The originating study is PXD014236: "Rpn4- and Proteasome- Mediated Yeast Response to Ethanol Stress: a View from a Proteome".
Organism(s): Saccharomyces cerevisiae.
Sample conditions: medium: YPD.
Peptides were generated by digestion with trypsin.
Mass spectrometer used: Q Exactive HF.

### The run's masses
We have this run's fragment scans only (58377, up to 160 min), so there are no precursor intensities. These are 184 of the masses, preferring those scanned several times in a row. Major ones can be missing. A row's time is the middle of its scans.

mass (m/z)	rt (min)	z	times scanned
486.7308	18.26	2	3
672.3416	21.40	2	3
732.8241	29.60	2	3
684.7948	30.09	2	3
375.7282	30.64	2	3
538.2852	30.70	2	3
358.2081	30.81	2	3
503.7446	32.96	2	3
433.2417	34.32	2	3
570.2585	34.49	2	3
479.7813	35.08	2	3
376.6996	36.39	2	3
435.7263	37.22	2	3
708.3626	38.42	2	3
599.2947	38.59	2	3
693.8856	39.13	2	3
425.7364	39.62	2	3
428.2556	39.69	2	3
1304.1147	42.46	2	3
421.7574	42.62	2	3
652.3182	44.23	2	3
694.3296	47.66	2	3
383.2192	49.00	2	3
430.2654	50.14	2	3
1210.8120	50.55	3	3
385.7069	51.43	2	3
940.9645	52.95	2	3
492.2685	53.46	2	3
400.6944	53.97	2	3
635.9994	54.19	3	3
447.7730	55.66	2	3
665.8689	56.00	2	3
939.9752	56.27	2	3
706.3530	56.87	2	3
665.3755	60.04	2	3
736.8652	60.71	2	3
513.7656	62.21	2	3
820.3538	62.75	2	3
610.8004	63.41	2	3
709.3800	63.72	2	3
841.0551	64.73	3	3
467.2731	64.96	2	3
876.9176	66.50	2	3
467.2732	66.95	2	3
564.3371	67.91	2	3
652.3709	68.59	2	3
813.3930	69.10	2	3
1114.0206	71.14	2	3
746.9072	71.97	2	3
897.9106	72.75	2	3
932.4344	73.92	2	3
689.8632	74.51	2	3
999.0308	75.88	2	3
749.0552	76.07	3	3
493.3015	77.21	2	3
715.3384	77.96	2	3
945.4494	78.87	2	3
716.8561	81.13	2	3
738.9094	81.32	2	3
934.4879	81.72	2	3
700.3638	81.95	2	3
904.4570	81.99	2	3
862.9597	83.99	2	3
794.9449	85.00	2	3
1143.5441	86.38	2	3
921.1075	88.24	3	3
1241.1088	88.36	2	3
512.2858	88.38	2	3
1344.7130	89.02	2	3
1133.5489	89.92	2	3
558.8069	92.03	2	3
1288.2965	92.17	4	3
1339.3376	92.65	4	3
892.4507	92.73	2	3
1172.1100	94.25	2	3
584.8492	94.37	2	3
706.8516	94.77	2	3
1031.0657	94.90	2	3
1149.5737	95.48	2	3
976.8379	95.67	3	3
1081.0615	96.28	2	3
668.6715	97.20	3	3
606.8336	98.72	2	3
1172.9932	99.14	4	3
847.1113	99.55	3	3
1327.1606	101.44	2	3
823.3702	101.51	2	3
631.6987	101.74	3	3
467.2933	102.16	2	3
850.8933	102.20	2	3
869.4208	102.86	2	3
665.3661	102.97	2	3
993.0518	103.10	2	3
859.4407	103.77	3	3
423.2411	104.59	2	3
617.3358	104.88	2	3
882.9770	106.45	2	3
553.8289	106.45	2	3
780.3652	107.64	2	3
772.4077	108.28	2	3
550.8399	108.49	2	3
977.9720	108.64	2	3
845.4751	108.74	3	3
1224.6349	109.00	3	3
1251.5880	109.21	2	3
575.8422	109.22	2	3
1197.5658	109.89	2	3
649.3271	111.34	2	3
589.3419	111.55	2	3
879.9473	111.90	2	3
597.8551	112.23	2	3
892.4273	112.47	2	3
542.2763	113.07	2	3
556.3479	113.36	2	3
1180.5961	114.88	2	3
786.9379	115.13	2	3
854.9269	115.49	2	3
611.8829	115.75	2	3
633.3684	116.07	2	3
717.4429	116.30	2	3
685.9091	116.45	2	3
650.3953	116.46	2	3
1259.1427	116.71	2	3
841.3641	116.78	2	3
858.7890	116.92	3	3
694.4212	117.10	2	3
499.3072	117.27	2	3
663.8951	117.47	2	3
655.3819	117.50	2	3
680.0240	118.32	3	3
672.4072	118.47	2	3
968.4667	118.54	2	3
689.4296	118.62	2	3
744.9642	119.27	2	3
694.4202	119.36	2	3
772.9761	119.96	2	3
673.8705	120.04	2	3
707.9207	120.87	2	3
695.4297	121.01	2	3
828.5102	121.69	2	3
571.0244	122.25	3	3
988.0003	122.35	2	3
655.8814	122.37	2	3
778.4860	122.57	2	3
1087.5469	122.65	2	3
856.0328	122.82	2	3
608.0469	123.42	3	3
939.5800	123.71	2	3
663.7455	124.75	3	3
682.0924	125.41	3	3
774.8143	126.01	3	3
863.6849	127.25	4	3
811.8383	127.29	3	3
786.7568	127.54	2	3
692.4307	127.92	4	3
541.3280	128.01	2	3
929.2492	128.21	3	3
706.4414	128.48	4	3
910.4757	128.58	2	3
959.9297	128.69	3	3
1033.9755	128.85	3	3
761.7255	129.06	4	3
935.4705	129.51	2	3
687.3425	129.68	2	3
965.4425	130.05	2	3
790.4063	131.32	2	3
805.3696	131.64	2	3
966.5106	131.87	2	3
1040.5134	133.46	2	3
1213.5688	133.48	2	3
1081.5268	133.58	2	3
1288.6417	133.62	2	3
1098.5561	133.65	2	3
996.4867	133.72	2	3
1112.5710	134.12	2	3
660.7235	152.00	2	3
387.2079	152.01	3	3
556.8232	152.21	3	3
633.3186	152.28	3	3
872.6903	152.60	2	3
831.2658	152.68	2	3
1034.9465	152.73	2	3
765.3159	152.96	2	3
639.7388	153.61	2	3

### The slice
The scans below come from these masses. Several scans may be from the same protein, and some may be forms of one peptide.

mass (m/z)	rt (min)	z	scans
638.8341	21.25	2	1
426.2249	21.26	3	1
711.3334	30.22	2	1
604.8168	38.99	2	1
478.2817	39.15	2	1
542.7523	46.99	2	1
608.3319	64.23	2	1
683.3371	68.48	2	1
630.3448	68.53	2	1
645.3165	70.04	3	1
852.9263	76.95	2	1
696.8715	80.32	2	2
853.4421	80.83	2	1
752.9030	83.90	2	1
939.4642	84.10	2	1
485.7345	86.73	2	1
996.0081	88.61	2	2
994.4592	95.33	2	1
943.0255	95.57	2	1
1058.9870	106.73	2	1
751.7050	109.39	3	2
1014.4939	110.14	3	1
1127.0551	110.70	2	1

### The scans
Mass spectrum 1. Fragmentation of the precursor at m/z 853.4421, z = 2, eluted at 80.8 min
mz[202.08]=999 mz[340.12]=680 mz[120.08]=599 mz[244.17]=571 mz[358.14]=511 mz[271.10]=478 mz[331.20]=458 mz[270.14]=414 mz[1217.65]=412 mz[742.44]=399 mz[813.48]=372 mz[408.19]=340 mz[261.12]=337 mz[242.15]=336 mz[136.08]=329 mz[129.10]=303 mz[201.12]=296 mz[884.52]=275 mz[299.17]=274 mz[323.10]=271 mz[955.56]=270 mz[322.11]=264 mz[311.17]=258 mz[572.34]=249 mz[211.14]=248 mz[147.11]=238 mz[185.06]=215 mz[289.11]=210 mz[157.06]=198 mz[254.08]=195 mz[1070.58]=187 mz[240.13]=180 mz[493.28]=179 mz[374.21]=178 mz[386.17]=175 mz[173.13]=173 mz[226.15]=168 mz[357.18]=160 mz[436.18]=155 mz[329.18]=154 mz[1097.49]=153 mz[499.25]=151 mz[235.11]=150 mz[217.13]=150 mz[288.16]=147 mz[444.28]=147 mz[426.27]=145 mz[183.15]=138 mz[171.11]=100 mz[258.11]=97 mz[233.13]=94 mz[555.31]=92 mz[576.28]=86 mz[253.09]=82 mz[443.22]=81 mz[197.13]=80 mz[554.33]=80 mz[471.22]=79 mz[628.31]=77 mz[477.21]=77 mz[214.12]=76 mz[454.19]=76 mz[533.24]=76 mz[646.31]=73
Identified fragments:
  147.11 y1 +K
  244.17 y2 +P
  331.20 y3 +S
  444.28 y4 +L
  572.34 y5 +Q
  742.44 y7 +GI
  813.48 y8 +A
  884.52 y9 +A
  955.56 y10 +A
  1070.58 y11 +D
  1217.65 y12 +F
  202.08 b2 +SN
  289.11 b3 +S
  129.10 y1-H2O
  226.15 y2-H2O
  426.27 y4-H2O
  554.33 y5-H2O
  555.31 y5-NH3
  185.06 b2-NH3
  271.10 b3-H2O
  358.14 b4-H2O
  471.22 b5-H2O
  171.11 GI internal
  173.13 SI-CO internal
  201.12 SI internal
  214.12 AAA internal
  242.15 IQ internal
  258.11 DAA internal
  270.14 SSI-H2O internal
  288.16 SSI internal
  299.17 GIQ internal
  311.17 QLS-H2O internal
  329.18 QLS internal
  120.08 imm F
Assignment: SNSSIFDAAAGIQLSPK (prob. 0.99)

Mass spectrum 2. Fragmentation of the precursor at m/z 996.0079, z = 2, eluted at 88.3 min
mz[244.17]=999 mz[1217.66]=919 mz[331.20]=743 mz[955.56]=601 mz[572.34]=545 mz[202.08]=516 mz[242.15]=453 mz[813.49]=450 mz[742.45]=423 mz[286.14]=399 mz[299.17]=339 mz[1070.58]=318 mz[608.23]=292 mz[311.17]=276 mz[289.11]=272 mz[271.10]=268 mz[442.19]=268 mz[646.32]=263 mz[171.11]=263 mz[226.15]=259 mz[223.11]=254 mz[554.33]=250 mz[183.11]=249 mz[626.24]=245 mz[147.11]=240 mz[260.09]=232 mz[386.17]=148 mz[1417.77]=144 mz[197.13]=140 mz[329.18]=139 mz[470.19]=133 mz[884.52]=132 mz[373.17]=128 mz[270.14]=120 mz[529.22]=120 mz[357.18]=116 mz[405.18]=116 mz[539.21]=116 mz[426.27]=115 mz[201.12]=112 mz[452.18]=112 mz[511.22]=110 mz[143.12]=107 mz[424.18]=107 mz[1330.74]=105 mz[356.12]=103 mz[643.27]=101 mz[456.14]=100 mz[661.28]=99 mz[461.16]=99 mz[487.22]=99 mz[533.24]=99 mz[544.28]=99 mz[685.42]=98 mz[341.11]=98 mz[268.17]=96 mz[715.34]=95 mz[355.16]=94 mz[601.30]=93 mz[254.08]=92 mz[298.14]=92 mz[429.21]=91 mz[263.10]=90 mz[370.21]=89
Against scan 1, the neutral mass is about 285.13 Da heavier. The peaks in common include that scan's y3, y5, y7, y8, y9, y10, y11 and y12. Shifted by that mass: scan 1's b2 to 487.22 (b5 here).
Identified fragments:
  147.11 y1 +K
  244.17 y2 +P
  331.20 y3 +S
  572.34 y5 +QL
  685.42 y6 +I
  742.45 y7 +G
  813.49 y8 +A
  884.52 y9 +A
  955.56 y10 +A
  1070.58 y11 +D
  1217.66 y12 +F
  1330.74 y13 +I
  1417.77 y14 +S
  171.11 b2 +LG
  286.14 b3 +D
  373.17 b4 +S
  487.22 b5 +N
  661.28 b7 +SS
  226.15 y2-H2O
  426.27 y4-H2O
  554.33 y5-H2O
  355.16 b4-H2O
  470.19 b5-NH3
  643.27 b7-H2O
  143.12 a2
  183.11 SI-H2O internal
  201.12 SI internal
  202.08 SN internal
  242.15 IQ internal
  260.09 GDS internal
  263.10 FD internal
  271.10 SNS-H2O internal
  289.11 SNS internal
  299.17 GIQ internal
  311.17 QLS-H2O internal
  329.18 QLS internal
  370.21 AGIQ internal
  405.18 FDAA internal
Assignment: LGDSNSSIFDAAAGIQLSPK (prob. 0.99)

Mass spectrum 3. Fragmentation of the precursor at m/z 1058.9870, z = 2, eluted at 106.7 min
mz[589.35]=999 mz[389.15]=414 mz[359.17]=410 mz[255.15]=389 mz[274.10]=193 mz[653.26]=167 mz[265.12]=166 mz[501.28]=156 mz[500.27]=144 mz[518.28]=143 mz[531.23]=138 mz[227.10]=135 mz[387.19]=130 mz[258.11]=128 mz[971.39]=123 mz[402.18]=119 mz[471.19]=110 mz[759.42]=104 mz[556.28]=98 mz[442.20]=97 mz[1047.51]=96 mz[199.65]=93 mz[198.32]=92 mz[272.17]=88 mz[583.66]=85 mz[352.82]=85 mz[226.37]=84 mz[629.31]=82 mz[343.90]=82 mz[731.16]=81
Identified fragments:
  518.28 y4
  759.42 y6 +LQ
  1047.51 y8 +QC(cam)
  389.15 b3 +(pyro)-QNY
  653.26 b5 +YT
  971.39 b8 +GNF
  500.27 y4-H2O
  629.31 y5-NH3
  402.18 QC(cam)L internal
  531.23 C(cam)LQE internal
Assignment: (pyro)-QNYYTGNFVQC(cam)LQEIEK (prob. 0.90)

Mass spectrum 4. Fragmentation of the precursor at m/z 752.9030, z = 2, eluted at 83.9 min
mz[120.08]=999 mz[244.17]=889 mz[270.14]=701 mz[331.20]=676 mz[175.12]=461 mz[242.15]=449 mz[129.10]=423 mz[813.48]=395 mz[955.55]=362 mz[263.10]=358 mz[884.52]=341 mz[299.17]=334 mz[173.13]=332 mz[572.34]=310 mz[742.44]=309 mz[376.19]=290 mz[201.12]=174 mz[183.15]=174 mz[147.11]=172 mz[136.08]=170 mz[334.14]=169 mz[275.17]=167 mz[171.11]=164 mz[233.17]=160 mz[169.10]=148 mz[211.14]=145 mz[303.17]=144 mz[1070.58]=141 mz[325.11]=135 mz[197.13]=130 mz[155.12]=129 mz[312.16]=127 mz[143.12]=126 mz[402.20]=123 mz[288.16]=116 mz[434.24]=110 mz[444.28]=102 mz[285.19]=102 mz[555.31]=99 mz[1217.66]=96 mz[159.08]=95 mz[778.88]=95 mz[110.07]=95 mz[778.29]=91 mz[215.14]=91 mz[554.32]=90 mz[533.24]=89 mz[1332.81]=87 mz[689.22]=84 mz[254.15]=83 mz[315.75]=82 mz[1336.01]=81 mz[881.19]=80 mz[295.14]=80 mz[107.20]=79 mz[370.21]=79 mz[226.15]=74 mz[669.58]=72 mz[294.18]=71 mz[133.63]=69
Relative to scan 1, the neutral mass is about 201.08 Da lighter. Recurring here: scan 1's y4, y5, y7, y8, y9, y10, y11 and y12.
Identified fragments:
  147.11 y1 +K
  244.17 y2 +P
  331.20 y3 +S
  444.28 y4 +L
  572.34 y5 +Q
  742.44 y7 +GI
  813.48 y8 +A
  884.52 y9 +A
  955.55 y10 +A
  1070.58 y11 +D
  1217.66 y12 +F
  288.16 b3 +SSI
  129.10 y1-H2O
  226.15 y2-H2O
  554.32 y5-H2O
  555.31 y5-NH3
  270.14 b3-H2O
  143.12 GI-CO internal
  171.11 GI internal
  173.13 SI-CO internal
  201.12 SI internal
  242.15 IQ internal
  263.10 FD internal
  299.17 GIQ internal
  334.14 FDA internal
  370.21 AGIQ internal
  376.19 IFD internal
  120.08 imm F
Assignment: SSIFDAAAGIQLSPK (prob. 0.99)

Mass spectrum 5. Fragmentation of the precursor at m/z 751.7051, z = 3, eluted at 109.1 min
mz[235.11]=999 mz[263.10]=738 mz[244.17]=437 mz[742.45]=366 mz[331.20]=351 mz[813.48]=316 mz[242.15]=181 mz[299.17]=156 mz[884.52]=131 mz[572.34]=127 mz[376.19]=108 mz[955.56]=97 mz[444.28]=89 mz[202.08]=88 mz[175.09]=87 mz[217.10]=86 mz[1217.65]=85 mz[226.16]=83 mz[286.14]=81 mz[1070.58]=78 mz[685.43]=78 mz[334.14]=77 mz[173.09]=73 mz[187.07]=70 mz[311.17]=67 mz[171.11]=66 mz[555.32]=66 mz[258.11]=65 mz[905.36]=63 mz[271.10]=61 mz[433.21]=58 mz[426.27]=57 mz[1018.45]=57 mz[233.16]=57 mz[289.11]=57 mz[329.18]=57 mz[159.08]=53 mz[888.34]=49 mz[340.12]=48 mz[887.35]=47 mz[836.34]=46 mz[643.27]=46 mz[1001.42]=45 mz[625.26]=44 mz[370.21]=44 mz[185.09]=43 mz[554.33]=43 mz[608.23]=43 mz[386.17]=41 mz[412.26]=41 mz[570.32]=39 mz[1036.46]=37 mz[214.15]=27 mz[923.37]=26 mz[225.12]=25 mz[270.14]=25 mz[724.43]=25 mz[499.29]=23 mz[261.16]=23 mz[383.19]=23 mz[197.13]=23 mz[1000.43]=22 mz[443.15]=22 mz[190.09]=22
Compared with scan 2, the neutral mass is about 262.09 Da heavier. Shared peaks include that scan's y5, y6, y7, y8, y9, y10, y11 and y12. Moved by the same mass: scan 2's b2 to 433.21 (b4 here), b7 to 923.37 (b9 here).
Identified fragments:
  244.17 y2 +PK
  331.20 y3 +S
  444.28 y4 +L
  572.34 y5 +Q
  685.43 y6 +I
  742.45 y7 +G
  813.48 y8 +A
  884.52 y9 +A
  955.56 y10 +A
  1070.58 y11 +D
  1217.65 y12 +F
  263.10 b2 +DF
  376.19 b3 +L
  433.21 b4 +G
  836.34 b8
  923.37 b9 +S
  1036.46 b10 +I
  226.16 y2-H2O
  426.27 y4-H2O
  554.33 y5-H2O
  555.32 y5-NH3
  724.43 y7-H2O
  905.36 b9-H2O
  1018.45 b10-H2O
  235.11 a2
  159.08 DA-CO internal
  171.11 LG internal
  185.09 SP internal
  187.07 DA internal
  202.08 SN internal
  214.15 IQ-CO internal
  233.16 FL-CO internal
  242.15 IQ internal
  258.11 DAA internal
  261.16 FL internal
  271.10 SNS-H2O internal
  286.14 LGD internal
  289.11 SNS internal
  299.17 GIQ internal
  311.17 QLS-H2O internal
  329.18 QLS internal
  334.14 FDA internal
  370.21 AGIQ internal
  412.26 GIQL internal
Assignment: DFLGDSNSSIFDAAAGIQLSPK (prob. 0.99)

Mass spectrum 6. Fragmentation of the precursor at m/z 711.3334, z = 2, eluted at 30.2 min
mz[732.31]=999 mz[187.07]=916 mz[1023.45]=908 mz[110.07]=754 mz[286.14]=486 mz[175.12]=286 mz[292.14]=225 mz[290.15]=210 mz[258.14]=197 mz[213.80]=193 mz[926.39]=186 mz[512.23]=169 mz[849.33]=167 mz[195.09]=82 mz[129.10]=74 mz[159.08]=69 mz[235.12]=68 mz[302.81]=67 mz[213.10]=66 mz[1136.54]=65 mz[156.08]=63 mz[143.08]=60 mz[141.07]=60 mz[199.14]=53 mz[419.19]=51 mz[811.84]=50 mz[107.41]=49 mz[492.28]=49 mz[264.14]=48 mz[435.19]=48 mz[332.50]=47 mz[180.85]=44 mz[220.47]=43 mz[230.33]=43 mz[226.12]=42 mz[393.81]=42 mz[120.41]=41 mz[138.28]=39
Identified fragments:
  175.12 y1 +R
  290.15 y2 +D
  419.19 y3 +E
  732.31 y6 +PSE
  435.19 y7^2+ +H
  926.39 y8 +G
  1023.45 y9 +P
  512.23 y9^2+
  1136.54 y10 +L
  187.07 b2 +GE
  286.14 b3 +V
  159.08 a2
  258.14 a3
  195.09 GH internal
  235.12 HP internal
  292.14 PGH internal
  110.07 imm H
Assignment: GEVLPGHPSEEDR (prob. 0.99)

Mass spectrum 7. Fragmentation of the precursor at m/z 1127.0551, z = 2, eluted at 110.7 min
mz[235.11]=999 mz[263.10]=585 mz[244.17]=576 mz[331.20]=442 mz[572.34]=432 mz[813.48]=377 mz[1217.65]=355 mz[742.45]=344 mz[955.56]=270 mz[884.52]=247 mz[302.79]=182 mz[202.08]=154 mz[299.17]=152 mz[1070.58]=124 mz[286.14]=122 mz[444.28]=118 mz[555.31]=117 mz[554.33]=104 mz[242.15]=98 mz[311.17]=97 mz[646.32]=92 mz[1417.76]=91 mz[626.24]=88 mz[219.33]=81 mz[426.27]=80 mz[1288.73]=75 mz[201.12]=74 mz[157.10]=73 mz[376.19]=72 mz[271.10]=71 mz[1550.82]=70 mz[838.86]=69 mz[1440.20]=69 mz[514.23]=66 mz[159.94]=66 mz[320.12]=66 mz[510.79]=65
Same neutral mass as scan 5, at another charge, but 2 min later. Recurring here: scan 5's y4, y5, y7, y8, y9, y10, y11 and y12.
Identified fragments:
  244.17 y2 +PK
  331.20 y3 +S
  444.28 y4 +L
  572.34 y5 +Q
  742.45 y7 +GI
  813.48 y8 +A
  884.52 y9 +A
  955.56 y10 +A
  1070.58 y11 +D
  1217.65 y12 +F
  1417.76 y14 +SI
  263.10 b2 +DF
  376.19 b3 +L
  426.27 y4-H2O
  554.33 y5-H2O
  555.31 y5-NH3
  235.11 a2
  201.12 SI internal
  202.08 SN internal
  242.15 IQ internal
  286.14 LGD internal
  299.17 GIQ internal
Assignment: DFLGDSNSSIFDAAAGIQLSPK (prob. 0.99)

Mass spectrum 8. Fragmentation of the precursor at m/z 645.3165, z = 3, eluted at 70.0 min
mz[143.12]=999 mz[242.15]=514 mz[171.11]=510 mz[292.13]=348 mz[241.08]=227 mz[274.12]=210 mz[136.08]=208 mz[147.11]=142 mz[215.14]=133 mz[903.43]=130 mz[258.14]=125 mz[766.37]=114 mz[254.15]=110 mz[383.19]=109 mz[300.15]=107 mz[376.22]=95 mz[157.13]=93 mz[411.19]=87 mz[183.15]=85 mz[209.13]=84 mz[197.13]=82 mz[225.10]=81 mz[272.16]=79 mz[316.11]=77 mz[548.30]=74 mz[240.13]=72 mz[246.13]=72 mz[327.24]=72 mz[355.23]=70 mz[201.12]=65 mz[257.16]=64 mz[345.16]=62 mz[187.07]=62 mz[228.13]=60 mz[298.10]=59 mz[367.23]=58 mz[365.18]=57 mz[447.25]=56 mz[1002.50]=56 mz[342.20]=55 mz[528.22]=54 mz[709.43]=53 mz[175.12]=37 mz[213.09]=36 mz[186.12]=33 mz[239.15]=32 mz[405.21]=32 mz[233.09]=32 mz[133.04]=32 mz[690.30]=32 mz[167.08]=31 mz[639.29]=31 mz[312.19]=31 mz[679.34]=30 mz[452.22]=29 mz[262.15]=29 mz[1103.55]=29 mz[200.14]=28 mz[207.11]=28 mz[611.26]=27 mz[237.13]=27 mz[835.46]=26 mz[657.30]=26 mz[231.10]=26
Identified fragments:
  147.11 y1 +K
  376.22 y3 +TQ
  447.25 y4 +A
  548.30 y5 +T
  679.34 y6 +M
  766.37 y7 +S
  903.43 y8 +H
  452.22 y8^2+
  1002.50 y9 +V
  1103.55 y10 +T
  171.11 b2 +GI
  300.15 b3 +E
  257.16 y2-H2O
  258.14 y2-NH3
  411.19 b4-H2O
  143.12 a2
  272.16 a3
  187.07 EG internal
  201.12 TV internal
  225.10 HS internal
  233.09 MT internal
  237.13 VH internal
  298.10 EEG-H2O internal
  316.11 EEG internal
Assignment: GIEEGLMTTVHSMTATQK (prob. 0.99)

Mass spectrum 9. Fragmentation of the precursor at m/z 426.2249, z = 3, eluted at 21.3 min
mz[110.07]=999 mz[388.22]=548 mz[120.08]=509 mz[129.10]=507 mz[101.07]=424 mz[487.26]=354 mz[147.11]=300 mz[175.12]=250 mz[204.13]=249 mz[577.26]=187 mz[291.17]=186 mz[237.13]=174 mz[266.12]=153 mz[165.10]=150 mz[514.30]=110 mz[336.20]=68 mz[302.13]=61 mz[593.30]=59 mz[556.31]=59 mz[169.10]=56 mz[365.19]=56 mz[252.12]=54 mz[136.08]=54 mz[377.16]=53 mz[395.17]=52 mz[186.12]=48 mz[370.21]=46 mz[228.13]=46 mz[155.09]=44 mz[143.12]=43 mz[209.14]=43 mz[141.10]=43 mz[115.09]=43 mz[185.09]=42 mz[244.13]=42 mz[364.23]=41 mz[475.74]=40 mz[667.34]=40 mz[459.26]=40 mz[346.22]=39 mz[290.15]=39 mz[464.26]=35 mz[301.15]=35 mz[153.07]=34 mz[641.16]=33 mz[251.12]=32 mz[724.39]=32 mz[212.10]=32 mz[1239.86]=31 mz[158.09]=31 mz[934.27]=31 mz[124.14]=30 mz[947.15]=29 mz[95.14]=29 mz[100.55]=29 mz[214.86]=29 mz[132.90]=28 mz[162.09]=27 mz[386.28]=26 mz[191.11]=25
Identified fragments:
  147.11 y1 +K
  204.13 y2 +G
  291.17 y3 +S
  388.22 y4 +P
  459.26 y5 +A
  556.31 y6 +P
  475.74 y9^2+ +HQE
  228.13 b3 +GAV
  464.26 b5 +VH
  129.10 y1-H2O
  186.12 y2-H2O
  370.21 y4-H2O
  667.34 y7-H2O
  101.07 a2
  141.10 PA-CO internal
  169.10 PA internal
  185.09 PS internal
  209.14 VH-CO internal
  237.13 VH internal
  266.12 HQ internal
  336.20 VVH internal
  365.19 VHQ internal
  377.16 HQE-H2O internal
  395.17 HQE internal
  110.07 imm H
Assignment: GAVVHQEPAPSGK (prob. 0.99)

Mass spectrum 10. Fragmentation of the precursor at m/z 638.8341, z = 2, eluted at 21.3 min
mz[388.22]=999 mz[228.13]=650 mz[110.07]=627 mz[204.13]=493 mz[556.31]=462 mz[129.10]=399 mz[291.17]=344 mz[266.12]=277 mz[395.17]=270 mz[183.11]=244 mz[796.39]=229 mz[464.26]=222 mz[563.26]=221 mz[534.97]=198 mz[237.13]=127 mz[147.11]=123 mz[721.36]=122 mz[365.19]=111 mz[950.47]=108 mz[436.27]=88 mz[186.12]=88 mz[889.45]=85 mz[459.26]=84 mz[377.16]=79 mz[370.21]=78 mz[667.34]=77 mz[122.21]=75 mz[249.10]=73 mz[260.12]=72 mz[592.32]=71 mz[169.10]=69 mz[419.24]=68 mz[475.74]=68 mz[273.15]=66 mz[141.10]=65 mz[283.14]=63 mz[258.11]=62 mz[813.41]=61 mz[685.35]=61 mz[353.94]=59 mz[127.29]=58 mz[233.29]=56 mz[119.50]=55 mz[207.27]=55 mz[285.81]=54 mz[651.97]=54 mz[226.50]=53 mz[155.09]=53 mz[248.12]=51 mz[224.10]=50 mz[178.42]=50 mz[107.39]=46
Same neutral mass as scan 9, in a different charge state and at about the same time. Shared peaks include that scan's b5, y1, y2, y3, y4, y5, y6 and y9^2+.
Identified fragments:
  147.11 y1 +K
  204.13 y2 +G
  291.17 y3 +S
  388.22 y4 +P
  459.26 y5 +A
  556.31 y6 +P
  685.35 y7 +E
  813.41 y8 +Q
  950.47 y9 +H
  475.74 y9^2+
  228.13 b3 +GAV
  464.26 b5 +VH
  592.32 b6 +Q
  721.36 b7 +E
  889.45 b9 +PA
  129.10 y1-H2O
  186.12 y2-H2O
  273.15 y3-H2O
  370.21 y4-H2O
  667.34 y7-H2O
  796.39 y8-NH3
  436.27 a5
  141.10 PA-CO internal
  169.10 PA internal
  237.13 VH internal
  258.11 QE internal
  266.12 HQ internal
  365.19 VHQ internal
  377.16 HQE-H2O internal
  395.17 HQE internal
  110.07 imm H
Assignment: GAVVHQEPAPSGK (prob. 0.99)

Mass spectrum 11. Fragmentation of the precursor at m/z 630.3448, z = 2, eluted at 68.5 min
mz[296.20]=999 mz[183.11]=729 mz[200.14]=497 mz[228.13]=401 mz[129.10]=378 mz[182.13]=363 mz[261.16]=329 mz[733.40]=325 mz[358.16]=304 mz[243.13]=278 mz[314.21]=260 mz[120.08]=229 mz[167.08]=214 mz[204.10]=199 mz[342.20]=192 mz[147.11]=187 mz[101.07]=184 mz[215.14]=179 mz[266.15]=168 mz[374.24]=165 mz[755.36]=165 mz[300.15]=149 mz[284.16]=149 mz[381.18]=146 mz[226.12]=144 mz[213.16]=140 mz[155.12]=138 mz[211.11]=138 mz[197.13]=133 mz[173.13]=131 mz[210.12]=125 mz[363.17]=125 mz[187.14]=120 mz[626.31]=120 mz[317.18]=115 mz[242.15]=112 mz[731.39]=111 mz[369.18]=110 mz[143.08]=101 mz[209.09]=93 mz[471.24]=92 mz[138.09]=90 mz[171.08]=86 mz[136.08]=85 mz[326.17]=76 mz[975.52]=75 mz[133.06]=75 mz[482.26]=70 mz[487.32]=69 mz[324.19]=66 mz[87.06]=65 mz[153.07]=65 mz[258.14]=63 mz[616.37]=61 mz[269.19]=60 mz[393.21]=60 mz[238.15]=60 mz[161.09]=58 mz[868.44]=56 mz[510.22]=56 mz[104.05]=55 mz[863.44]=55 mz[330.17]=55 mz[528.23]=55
Identified fragments:
  147.11 y1 +K
  261.16 y2 +N
  374.24 y3 +L
  487.32 y4 +L
  616.37 y5 +E
  731.39 y6 +D
  228.13 b2 +QV
  129.10 y1-H2O
  210.12 b2-H2O
  211.11 b2-NH3
  626.31 b6-H2O
  755.36 b7-H2O
  868.44 b8-H2O
  101.07 a1
  200.14 a2
  330.17 TLD internal
  358.16 LDE internal
  471.24 LDEL internal
  87.06 imm N
Assignment: QVSTLDELLNK (prob. 0.99)

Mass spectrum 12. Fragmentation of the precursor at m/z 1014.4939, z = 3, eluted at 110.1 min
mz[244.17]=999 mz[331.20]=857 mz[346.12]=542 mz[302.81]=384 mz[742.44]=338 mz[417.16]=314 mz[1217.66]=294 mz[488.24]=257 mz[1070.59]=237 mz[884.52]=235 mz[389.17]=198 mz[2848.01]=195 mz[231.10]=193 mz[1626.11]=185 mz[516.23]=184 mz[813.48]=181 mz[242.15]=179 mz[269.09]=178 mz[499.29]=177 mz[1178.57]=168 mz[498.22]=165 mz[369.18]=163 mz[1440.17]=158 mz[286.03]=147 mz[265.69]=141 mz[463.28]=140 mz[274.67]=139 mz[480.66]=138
Relative to scan 7, the neutral mass is about 788.36 Da heavier. Recurring here: that scan's y2, y3, y7, y8, y9, y11 and y12.
Identified fragments:
  244.17 y2 +PK
  331.20 y3 +S
  742.44 y7
  813.48 y8 +A
  884.52 y9 +A
  1070.59 y11 +DA
  1217.66 y12 +F
  231.10 b2 +TE
  346.12 b3 +D
  417.16 b4 +A
  516.23 b5 +V
  498.22 b5-H2O
  389.17 a4
  488.24 a5
  242.15 IQ internal
Assignment: TEDAVVSSDFLGDSNSSIFDAAAGIQLSPK (prob. 0.90)

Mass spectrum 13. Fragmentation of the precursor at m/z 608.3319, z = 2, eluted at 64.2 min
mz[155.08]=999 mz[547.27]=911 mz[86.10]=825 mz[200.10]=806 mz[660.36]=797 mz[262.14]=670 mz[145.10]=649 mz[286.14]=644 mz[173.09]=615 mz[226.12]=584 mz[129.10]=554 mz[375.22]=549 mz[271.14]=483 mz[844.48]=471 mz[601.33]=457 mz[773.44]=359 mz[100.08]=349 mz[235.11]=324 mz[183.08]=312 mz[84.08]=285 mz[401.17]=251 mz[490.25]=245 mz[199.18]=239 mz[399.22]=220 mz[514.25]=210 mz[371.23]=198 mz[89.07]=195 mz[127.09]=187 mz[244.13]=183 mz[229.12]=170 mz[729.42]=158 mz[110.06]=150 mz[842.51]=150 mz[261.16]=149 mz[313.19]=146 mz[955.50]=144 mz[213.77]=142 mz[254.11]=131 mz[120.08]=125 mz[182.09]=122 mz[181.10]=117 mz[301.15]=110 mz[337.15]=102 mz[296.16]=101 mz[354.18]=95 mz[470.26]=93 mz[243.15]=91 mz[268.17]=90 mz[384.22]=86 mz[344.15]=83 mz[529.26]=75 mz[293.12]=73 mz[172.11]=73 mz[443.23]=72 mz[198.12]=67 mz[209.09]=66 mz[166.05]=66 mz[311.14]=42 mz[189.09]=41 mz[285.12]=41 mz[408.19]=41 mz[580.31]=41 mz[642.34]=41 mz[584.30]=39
Identified fragments:
  262.14 y2 +DK
  375.22 y3 +L
  490.25 y4 +D
  547.27 y5 +G
  660.36 y6 +L
  773.44 y7 +I
  844.48 y8 +A
  173.09 b2 +AT
  244.13 b3 +A
  443.23 b5 +QA
  129.10 y1-H2O
  529.26 y5-H2O
  642.34 y6-H2O
  955.50 y9-NH3
  155.08 b2-H2O
  226.12 b3-H2O
  354.18 b4-H2O
  145.10 a2
  172.11 AQ-CO internal
  200.10 AQ internal
  229.12 DL internal
  271.14 AQA internal
  286.14 LGD internal
  301.15 TAQ internal
  313.19 QAI internal
  344.15 DLD internal
  384.22 AQAI internal
  399.22 ILGD internal
  401.17 GDLD internal
  84.08 imm K-NH3
  86.10 imm L/I
Assignment: ATAQAILGDLDK (prob. 0.99)

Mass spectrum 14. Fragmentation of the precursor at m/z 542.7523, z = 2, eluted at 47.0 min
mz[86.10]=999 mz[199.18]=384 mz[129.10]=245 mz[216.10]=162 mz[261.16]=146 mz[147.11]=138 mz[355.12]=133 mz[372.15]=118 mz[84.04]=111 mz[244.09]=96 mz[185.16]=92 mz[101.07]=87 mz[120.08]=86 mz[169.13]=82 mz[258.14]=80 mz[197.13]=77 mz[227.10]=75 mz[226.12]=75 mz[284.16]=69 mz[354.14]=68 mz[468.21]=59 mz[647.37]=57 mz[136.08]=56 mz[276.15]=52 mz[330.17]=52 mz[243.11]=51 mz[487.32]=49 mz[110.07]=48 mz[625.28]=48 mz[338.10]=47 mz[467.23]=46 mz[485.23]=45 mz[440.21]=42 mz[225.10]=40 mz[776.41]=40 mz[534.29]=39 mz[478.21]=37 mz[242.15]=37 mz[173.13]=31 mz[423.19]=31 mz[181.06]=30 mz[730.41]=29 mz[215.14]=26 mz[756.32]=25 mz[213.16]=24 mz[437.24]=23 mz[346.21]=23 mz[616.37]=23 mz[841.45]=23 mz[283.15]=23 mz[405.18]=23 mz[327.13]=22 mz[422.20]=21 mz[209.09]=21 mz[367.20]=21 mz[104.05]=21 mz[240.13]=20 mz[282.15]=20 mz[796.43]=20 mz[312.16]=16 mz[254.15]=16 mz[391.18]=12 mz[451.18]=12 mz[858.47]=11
Identified fragments:
  147.11 y1 +K
  276.15 y2 +E
  391.18 y3 +D
  478.21 y4 +S
  625.28 y5 +F
  756.32 y6 +M
  216.10 b2 +TN
  129.10 y1-H2O
  258.14 y2-H2O
  312.16 b3-NH3
  84.04 imm E-H2O
  86.10 imm L/I
  104.05 imm M
  120.08 imm F
Assignment: TNLMFSDEK (prob. 0.99)

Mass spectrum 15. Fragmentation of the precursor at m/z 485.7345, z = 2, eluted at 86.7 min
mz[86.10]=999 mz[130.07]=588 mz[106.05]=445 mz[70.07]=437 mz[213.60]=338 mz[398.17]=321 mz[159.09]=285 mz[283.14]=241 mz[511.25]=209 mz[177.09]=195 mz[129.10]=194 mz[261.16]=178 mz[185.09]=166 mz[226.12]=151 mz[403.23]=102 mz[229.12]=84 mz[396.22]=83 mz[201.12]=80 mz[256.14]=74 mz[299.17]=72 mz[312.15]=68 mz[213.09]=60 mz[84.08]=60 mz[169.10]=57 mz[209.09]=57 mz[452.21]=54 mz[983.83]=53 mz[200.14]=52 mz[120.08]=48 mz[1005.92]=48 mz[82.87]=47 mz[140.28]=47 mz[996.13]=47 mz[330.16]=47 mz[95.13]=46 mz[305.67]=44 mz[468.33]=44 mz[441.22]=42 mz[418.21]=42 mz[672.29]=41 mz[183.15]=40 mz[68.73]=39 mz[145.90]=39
Identified fragments:
  106.05 y1 +S
  177.09 y2 +A
  213.09 b2 +DP
  398.17 b4 +AN
  511.25 b5 +L
  185.09 a2
  169.10 PA internal
  283.14 PAN internal
  299.17 ANL internal
  396.22 PANL internal
  70.07 imm P
  86.10 imm L/I
  159.09 imm W
Assignment: DPANLPWAS (prob. 0.98)

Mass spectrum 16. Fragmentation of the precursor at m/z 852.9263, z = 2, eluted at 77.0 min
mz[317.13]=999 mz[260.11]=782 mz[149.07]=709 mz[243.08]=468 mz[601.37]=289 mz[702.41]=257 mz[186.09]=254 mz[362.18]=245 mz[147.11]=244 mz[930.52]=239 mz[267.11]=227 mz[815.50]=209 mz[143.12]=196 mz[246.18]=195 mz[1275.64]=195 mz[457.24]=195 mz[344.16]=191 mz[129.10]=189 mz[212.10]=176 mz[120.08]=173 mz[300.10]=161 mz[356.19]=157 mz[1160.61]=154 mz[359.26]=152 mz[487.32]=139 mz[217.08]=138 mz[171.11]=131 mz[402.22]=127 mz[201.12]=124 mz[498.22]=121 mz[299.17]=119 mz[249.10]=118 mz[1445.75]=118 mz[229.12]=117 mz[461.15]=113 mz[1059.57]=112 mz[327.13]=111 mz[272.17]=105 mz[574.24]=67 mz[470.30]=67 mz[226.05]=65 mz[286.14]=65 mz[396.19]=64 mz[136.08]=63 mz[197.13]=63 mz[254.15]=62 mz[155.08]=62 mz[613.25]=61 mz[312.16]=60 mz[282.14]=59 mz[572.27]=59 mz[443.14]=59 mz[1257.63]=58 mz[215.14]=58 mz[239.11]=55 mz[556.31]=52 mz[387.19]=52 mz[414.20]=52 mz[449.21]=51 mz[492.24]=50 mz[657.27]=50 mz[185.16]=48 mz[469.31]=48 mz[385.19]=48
Identified fragments:
  147.11 y1 +K
  246.18 y2 +V
  359.26 y3 +L
  487.32 y4 +Q
  601.37 y5 +N
  702.41 y6 +T
  815.50 y7 +L
  930.52 y8 +D
  1059.57 y9 +E
  1160.61 y10 +T
  1275.64 y11 +D
  1445.75 y13 +GL
  260.11 b2 +MQ
  317.13 b3 +G
  129.10 y1-H2O
  469.31 y4-H2O
  470.30 y4-NH3
  1257.63 y11-H2O
  243.08 b2-NH3
  300.10 b3-NH3
  143.12 GL-CO internal
  171.11 GL internal
  186.09 QG internal
  197.13 LT-H2O internal
  201.12 LD-CO internal
  215.14 LT internal
  217.08 DT internal
  229.12 LD internal
  286.14 GLD internal
  299.17 QGL internal
  344.16 TNQ internal
  356.19 NQL internal
  387.19 GLDT internal
  414.20 QGLD internal
  457.24 LTNQ internal
  461.15 DTED internal
Assignment: MQGLDTEDLTNQLVK (prob. 0.99)

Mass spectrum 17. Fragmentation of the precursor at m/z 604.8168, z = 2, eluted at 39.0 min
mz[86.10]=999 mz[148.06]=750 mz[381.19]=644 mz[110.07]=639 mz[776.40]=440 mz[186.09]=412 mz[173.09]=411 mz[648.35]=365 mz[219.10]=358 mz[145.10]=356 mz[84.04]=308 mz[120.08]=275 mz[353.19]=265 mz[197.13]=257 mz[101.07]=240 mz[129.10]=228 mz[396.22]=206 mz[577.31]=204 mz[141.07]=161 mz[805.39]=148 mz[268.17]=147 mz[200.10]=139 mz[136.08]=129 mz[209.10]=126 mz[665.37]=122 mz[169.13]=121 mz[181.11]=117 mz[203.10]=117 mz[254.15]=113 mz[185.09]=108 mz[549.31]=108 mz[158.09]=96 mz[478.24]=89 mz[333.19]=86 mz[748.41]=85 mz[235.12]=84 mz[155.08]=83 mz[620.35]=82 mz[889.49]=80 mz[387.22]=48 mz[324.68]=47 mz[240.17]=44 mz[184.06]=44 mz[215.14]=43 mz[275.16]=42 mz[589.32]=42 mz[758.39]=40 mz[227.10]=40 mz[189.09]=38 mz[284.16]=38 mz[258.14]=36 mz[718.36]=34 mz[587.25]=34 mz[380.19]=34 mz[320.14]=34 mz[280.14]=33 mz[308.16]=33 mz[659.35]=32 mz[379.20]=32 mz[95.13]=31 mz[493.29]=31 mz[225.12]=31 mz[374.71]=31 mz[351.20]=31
Identified fragments: -
Assignment: unassigned

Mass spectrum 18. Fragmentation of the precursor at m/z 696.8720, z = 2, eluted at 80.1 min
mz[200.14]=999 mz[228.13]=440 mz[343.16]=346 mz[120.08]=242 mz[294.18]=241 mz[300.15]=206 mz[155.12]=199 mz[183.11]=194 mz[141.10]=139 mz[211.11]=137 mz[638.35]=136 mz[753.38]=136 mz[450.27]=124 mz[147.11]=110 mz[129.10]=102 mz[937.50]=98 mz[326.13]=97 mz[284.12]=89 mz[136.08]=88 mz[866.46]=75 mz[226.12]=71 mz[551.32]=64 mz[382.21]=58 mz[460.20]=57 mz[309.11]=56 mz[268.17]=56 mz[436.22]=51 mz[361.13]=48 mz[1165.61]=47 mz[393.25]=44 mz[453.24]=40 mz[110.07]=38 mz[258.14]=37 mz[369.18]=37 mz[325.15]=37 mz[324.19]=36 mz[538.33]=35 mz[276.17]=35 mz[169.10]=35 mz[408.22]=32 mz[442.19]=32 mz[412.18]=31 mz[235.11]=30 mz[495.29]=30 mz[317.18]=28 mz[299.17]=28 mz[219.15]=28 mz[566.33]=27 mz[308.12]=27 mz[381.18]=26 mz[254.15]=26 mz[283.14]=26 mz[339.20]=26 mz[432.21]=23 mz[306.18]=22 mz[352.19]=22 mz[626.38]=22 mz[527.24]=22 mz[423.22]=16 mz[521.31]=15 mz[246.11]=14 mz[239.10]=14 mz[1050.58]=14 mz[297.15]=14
Identified fragments:
  147.11 y1 +K
  294.18 y2 +F
  393.25 y3 +V
  450.27 y4 +G
  551.32 y5 +T
  638.35 y6 +S
  753.38 y7 +D
  866.46 y8 +I
  937.50 y9 +A
  1050.58 y10 +I
  1165.61 y11 +D
  228.13 b2 +NI
  343.16 b3 +D
  129.10 y1-H2O
  276.17 y2-H2O
  211.11 b2-NH3
  325.15 b3-H2O
  326.13 b3-NH3
  200.14 a2
  246.11 STG internal
  258.14 TGV internal
  300.15 DIA internal
  361.13 DSTG internal
  120.08 imm F
Assignment: NIDIAIDSTGVFK (prob. 0.99)

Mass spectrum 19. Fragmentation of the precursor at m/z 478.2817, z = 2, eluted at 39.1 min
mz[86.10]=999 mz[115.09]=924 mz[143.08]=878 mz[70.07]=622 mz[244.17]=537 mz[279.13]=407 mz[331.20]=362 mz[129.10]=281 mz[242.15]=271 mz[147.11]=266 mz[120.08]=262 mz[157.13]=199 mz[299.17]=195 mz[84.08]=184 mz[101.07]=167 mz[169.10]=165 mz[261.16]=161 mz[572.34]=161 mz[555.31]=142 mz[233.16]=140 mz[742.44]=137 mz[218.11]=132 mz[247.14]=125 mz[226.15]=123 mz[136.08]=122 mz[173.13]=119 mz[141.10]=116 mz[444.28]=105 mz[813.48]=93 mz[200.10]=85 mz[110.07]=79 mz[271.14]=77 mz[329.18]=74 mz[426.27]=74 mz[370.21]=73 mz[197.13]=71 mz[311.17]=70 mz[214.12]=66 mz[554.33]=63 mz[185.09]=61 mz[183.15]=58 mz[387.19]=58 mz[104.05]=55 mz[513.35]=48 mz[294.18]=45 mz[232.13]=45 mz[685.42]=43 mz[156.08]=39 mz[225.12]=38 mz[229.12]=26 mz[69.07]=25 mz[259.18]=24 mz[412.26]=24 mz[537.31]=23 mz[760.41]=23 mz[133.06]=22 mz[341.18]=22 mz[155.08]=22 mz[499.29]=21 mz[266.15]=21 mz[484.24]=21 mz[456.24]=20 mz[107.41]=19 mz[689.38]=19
Against scan 4, the neutral mass is about 549.24 Da lighter. Recurring here: scan 4's y1, y2, y3, y4, y5, y7 and y8.
Identified fragments:
  147.11 y1 +K
  244.17 y2 +P
  331.20 y3 +S
  444.28 y4 +L
  572.34 y5 +Q
  685.42 y6 +I
  742.44 y7 +G
  813.48 y8 +A
  143.08 b2 +AA
  214.12 b3 +A
  271.14 b4 +G
  129.10 y1-H2O
  226.15 y2-H2O
  426.27 y4-H2O
  554.33 y5-H2O
  555.31 y5-NH3
  115.09 a2
  185.09 SP internal
  200.10 AAG internal
  242.15 IQ internal
  299.17 GIQ internal
  311.17 QLS-H2O internal
  329.18 QLS internal
  370.21 AGIQ internal
  412.26 GIQL internal
  70.07 imm P
  84.08 imm K-NH3
  86.10 imm L/I
  101.07 imm Q
Assignment: AAAGIQLSPK (prob. 0.99)

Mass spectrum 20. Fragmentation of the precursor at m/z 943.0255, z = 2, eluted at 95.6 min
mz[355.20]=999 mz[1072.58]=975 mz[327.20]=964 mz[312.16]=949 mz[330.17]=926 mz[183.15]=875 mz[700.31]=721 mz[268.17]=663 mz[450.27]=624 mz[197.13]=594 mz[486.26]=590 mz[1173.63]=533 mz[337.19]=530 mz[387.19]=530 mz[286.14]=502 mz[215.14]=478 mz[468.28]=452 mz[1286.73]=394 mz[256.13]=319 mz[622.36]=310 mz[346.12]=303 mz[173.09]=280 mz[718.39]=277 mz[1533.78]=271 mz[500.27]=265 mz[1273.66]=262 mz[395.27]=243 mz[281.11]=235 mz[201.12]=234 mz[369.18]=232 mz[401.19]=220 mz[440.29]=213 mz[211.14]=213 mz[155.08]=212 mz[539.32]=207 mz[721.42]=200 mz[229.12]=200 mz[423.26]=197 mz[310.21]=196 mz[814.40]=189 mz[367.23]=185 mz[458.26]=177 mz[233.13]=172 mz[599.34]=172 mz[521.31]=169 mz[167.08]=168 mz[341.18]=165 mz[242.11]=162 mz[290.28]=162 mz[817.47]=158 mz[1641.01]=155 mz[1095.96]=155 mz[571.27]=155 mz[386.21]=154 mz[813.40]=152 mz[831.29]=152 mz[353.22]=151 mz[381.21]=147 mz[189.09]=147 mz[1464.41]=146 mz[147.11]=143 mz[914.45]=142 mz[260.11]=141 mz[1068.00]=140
Identified fragments:
  147.11 y1 +K
  718.39 y6
  817.47 y7 +V
  1072.58 y10 +PSA
  1173.63 y11 +T
  1286.73 y12 +L
  215.14 b2 +IT
  330.17 b3 +D
  500.27 b5 +LG
  599.34 b6 +V
  197.13 b2-H2O
  312.16 b3-H2O
  256.13 PSA internal
  286.14 DLG internal
  346.12 SEE internal
  355.20 PSAV internal
  387.19 TDLG internal
  571.27 PSAVSE internal
Assignment: ITDLGVLTPSAVSEELIK (prob. 0.99)

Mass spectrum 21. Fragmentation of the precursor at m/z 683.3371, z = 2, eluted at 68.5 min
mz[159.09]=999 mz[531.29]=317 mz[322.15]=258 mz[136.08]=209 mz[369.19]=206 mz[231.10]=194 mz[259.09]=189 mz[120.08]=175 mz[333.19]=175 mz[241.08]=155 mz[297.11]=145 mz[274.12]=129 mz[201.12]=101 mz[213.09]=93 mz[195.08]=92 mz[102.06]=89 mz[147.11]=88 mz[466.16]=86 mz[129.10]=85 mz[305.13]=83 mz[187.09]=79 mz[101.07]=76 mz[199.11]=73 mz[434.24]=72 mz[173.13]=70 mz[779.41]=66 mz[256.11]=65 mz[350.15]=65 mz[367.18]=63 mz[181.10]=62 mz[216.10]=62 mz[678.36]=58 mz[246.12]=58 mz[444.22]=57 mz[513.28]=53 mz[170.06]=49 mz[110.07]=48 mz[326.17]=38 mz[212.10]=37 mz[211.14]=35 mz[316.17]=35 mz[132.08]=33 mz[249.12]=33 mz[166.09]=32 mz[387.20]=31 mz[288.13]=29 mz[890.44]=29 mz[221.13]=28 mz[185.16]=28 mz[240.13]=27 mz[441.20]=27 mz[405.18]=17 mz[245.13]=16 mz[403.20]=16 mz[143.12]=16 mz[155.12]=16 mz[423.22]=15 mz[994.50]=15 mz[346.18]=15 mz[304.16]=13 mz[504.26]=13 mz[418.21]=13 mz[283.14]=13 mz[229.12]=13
Identified fragments:
  147.11 y1 +K
  333.19 y2 +W
  434.24 y3 +T
  531.29 y4 +P
  678.36 y5 +F
  779.41 y6 +T
  994.50 y8 +SQ
  259.09 b2 +EE
  129.10 y1-H2O
  316.17 y2-NH3
  513.28 y4-H2O
  890.44 y7-NH3
  241.08 b2-H2O
  441.20 b4-H2O
  102.06 a1
  231.10 a2
  173.13 LS-CO internal
  181.10 PT-H2O internal
  199.11 PT internal
  201.12 LS internal
  216.10 SQ internal
  221.13 TF-CO internal
  245.13 FP internal
  249.12 TF internal
  288.13 TW internal
  346.18 TFP internal
  101.07 imm Q
  120.08 imm F
  159.09 imm W
Assignment: EELSQTFPTWK (prob. 0.99)

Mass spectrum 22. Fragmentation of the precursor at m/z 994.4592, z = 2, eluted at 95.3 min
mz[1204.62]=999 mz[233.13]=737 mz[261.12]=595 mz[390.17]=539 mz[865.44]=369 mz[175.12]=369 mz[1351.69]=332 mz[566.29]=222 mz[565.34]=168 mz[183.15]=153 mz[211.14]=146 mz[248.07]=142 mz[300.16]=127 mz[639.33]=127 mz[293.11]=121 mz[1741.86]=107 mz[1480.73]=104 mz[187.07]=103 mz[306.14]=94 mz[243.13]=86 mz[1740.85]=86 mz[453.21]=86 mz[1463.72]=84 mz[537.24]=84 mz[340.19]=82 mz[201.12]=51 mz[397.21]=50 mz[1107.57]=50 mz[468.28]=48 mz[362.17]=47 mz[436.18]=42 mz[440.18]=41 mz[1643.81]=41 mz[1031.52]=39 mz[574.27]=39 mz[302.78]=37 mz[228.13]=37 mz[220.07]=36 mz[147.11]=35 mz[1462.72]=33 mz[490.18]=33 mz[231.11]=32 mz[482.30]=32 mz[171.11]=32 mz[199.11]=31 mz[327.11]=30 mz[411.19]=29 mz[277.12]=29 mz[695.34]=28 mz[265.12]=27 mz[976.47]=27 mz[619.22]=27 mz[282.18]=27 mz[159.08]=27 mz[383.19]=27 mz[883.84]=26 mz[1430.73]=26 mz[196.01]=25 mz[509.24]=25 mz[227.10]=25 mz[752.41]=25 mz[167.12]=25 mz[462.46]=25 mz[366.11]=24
Identified fragments:
  175.12 y1 +R
  453.21 y3 +YD
  566.29 y4 +I
  695.34 y5 +E
  865.44 y7 +GI
  1107.57 y9 +IE
  1204.62 y10 +P
  1351.69 y11 +F
  1480.73 y12 +E
  1643.81 y13 +Y
  1740.85 y14 +P
  248.07 b2 +SC(cam)
  436.18 y3-NH3
  976.47 y8-H2O
  1462.72 y12-H2O
  327.11 b3-H2O
  490.18 b4-H2O
  619.22 b5-H2O
  220.07 a2
  159.08 EG-CO internal
  171.11 GI internal
  183.15 PI-CO internal
  187.07 EG internal
  211.14 PI internal
  233.13 PY-CO internal
  243.13 IE internal
  261.12 PY internal
  265.12 YE-CO internal
  277.12 EF internal
  293.11 YE internal
  300.16 IEG internal
  340.19 PIE internal
  390.17 PYE internal
  397.21 PIEG internal
  440.18 YEF internal
  537.24 PYEF internal
  639.33 PIEGIE internal
  1741.86 y14 iso1
Assignment: SC(cam)PYEFPIEGIEIYDR (prob. 0.99)

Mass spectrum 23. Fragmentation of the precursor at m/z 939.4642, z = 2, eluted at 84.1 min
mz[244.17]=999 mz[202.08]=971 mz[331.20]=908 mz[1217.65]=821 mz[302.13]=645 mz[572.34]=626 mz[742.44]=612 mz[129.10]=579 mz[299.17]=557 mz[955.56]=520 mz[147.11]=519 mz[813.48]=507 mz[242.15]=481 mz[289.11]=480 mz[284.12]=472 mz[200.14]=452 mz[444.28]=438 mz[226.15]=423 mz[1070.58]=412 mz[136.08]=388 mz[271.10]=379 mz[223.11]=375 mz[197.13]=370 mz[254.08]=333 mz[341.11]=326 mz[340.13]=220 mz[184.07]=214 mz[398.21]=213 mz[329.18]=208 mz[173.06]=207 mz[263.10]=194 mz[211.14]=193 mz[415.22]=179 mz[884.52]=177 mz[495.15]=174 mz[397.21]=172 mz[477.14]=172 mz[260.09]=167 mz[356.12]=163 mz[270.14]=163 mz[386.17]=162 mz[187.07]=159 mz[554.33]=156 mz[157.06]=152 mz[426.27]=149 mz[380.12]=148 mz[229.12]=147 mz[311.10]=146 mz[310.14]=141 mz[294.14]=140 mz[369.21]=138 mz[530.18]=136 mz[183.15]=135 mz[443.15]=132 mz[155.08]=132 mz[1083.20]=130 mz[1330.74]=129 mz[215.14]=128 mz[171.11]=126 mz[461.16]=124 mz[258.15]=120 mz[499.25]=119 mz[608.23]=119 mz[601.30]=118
Against scan 2, the neutral mass is about 113.09 Da lighter. The peaks in common include that scan's y5, y7, y8, y9, y10, y11, y12 and y13. Moved by the same mass: scan 2's b3 to 173.06 (b2 here), b4 to 260.09 (b3 here).
Identified fragments:
  147.11 y1 +K
  244.17 y2 +P
  331.20 y3 +S
  444.28 y4 +L
  572.34 y5 +Q
  742.44 y7 +GI
  813.48 y8 +A
  884.52 y9 +A
  955.56 y10 +A
  1070.58 y11 +D
  1217.65 y12 +F
  1330.74 y13 +I
  173.06 b2 +GD
  260.09 b3 +S
  461.16 b5 +NS
  129.10 y1-H2O
  226.15 y2-H2O
  426.27 y4-H2O
  554.33 y5-H2O
  356.12 b4-H2O
  443.15 b5-H2O
  530.18 b6-H2O
  171.11 GI internal
  184.07 SN-H2O internal
  187.07 DA internal
  202.08 SN internal
  242.15 IQ internal
  263.10 FD internal
  271.10 SNS-H2O internal
  289.11 SNS internal
  299.17 GIQ internal
  329.18 QLS internal
Assignment: GDSNSSIFDAAAGIQLSPK (prob. 0.99)

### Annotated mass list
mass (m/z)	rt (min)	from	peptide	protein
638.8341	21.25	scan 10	GAVVHQEPAPSGK	AIM3
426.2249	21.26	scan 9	GAVVHQEPAPSGK	AIM3
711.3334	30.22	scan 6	GEVLPGHPSEEDR	AIM3
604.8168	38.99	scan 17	unlabelled	-
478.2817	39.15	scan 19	AAAGIQLSPK	TDH2
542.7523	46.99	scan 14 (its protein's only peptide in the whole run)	TNLMFSDEK	TSR2 (rests on one peptide)
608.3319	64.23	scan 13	ATAQAILGDLDK	SEC28
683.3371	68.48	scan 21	EELSQTFPTWK	SEC28
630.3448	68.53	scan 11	QVSTLDELLNK	SER3 (or a close relative)
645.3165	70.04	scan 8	GIEEGLMTTVHSMTATQK	TDH2 (or a close relative)
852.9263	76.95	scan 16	MQGLDTEDLTNQLVK	SEC28
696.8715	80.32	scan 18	NIDIAIDSTGVFK	TDH2
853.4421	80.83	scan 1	SNSSIFDAAAGIQLSPK	TDH2
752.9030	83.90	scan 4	SSIFDAAAGIQLSPK	TDH2
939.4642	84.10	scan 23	GDSNSSIFDAAAGIQLSPK	TDH2
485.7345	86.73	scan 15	DPANLPWAS	TDH2
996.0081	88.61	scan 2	LGDSNSSIFDAAAGIQLSPK	TDH2
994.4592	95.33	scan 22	SC(cam)PYEFPIEGIEIYDR	RPC11
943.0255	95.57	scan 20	ITDLGVLTPSAVSEELIK	GCN3
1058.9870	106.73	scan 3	(pyro)-QNYYTGNFVQC(cam)LQEIEK	SEC28
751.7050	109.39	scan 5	DFLGDSNSSIFDAAAGIQLSPK	TDH2
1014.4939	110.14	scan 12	TEDAVVSSDFLGDSNSSIFDAAAGIQLSPK	TDH2
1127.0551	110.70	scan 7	DFLGDSNSSIFDAAAGIQLSPK	TDH2

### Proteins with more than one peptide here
- Scans 1, 2, 4, 5, 7, 8, 12, 15, 18, 19 and 23: 10 peptides of Glyceraldehyde-3-phosphate dehydrogenase 2 (TDH2, P00358). These scans cover residues 79-87, 89-101, 167-184 and 275-304 of its 332 residues. 1 of the peptides could also come from a close relative.
- Scans 3, 13, 16 and 21: 4 peptides of Coatomer subunit epsilon (SEC28, P40509). These scans cover residues 8-24, 93-104, 188-198 and 253-267 of its 296 residues.
- Scans 6, 9 and 10: 2 peptides of Altered inheritance of mitochondria protein 3 (AIM3, P38266). These scans cover residues 453-465 and 614-626 of its 947 residues.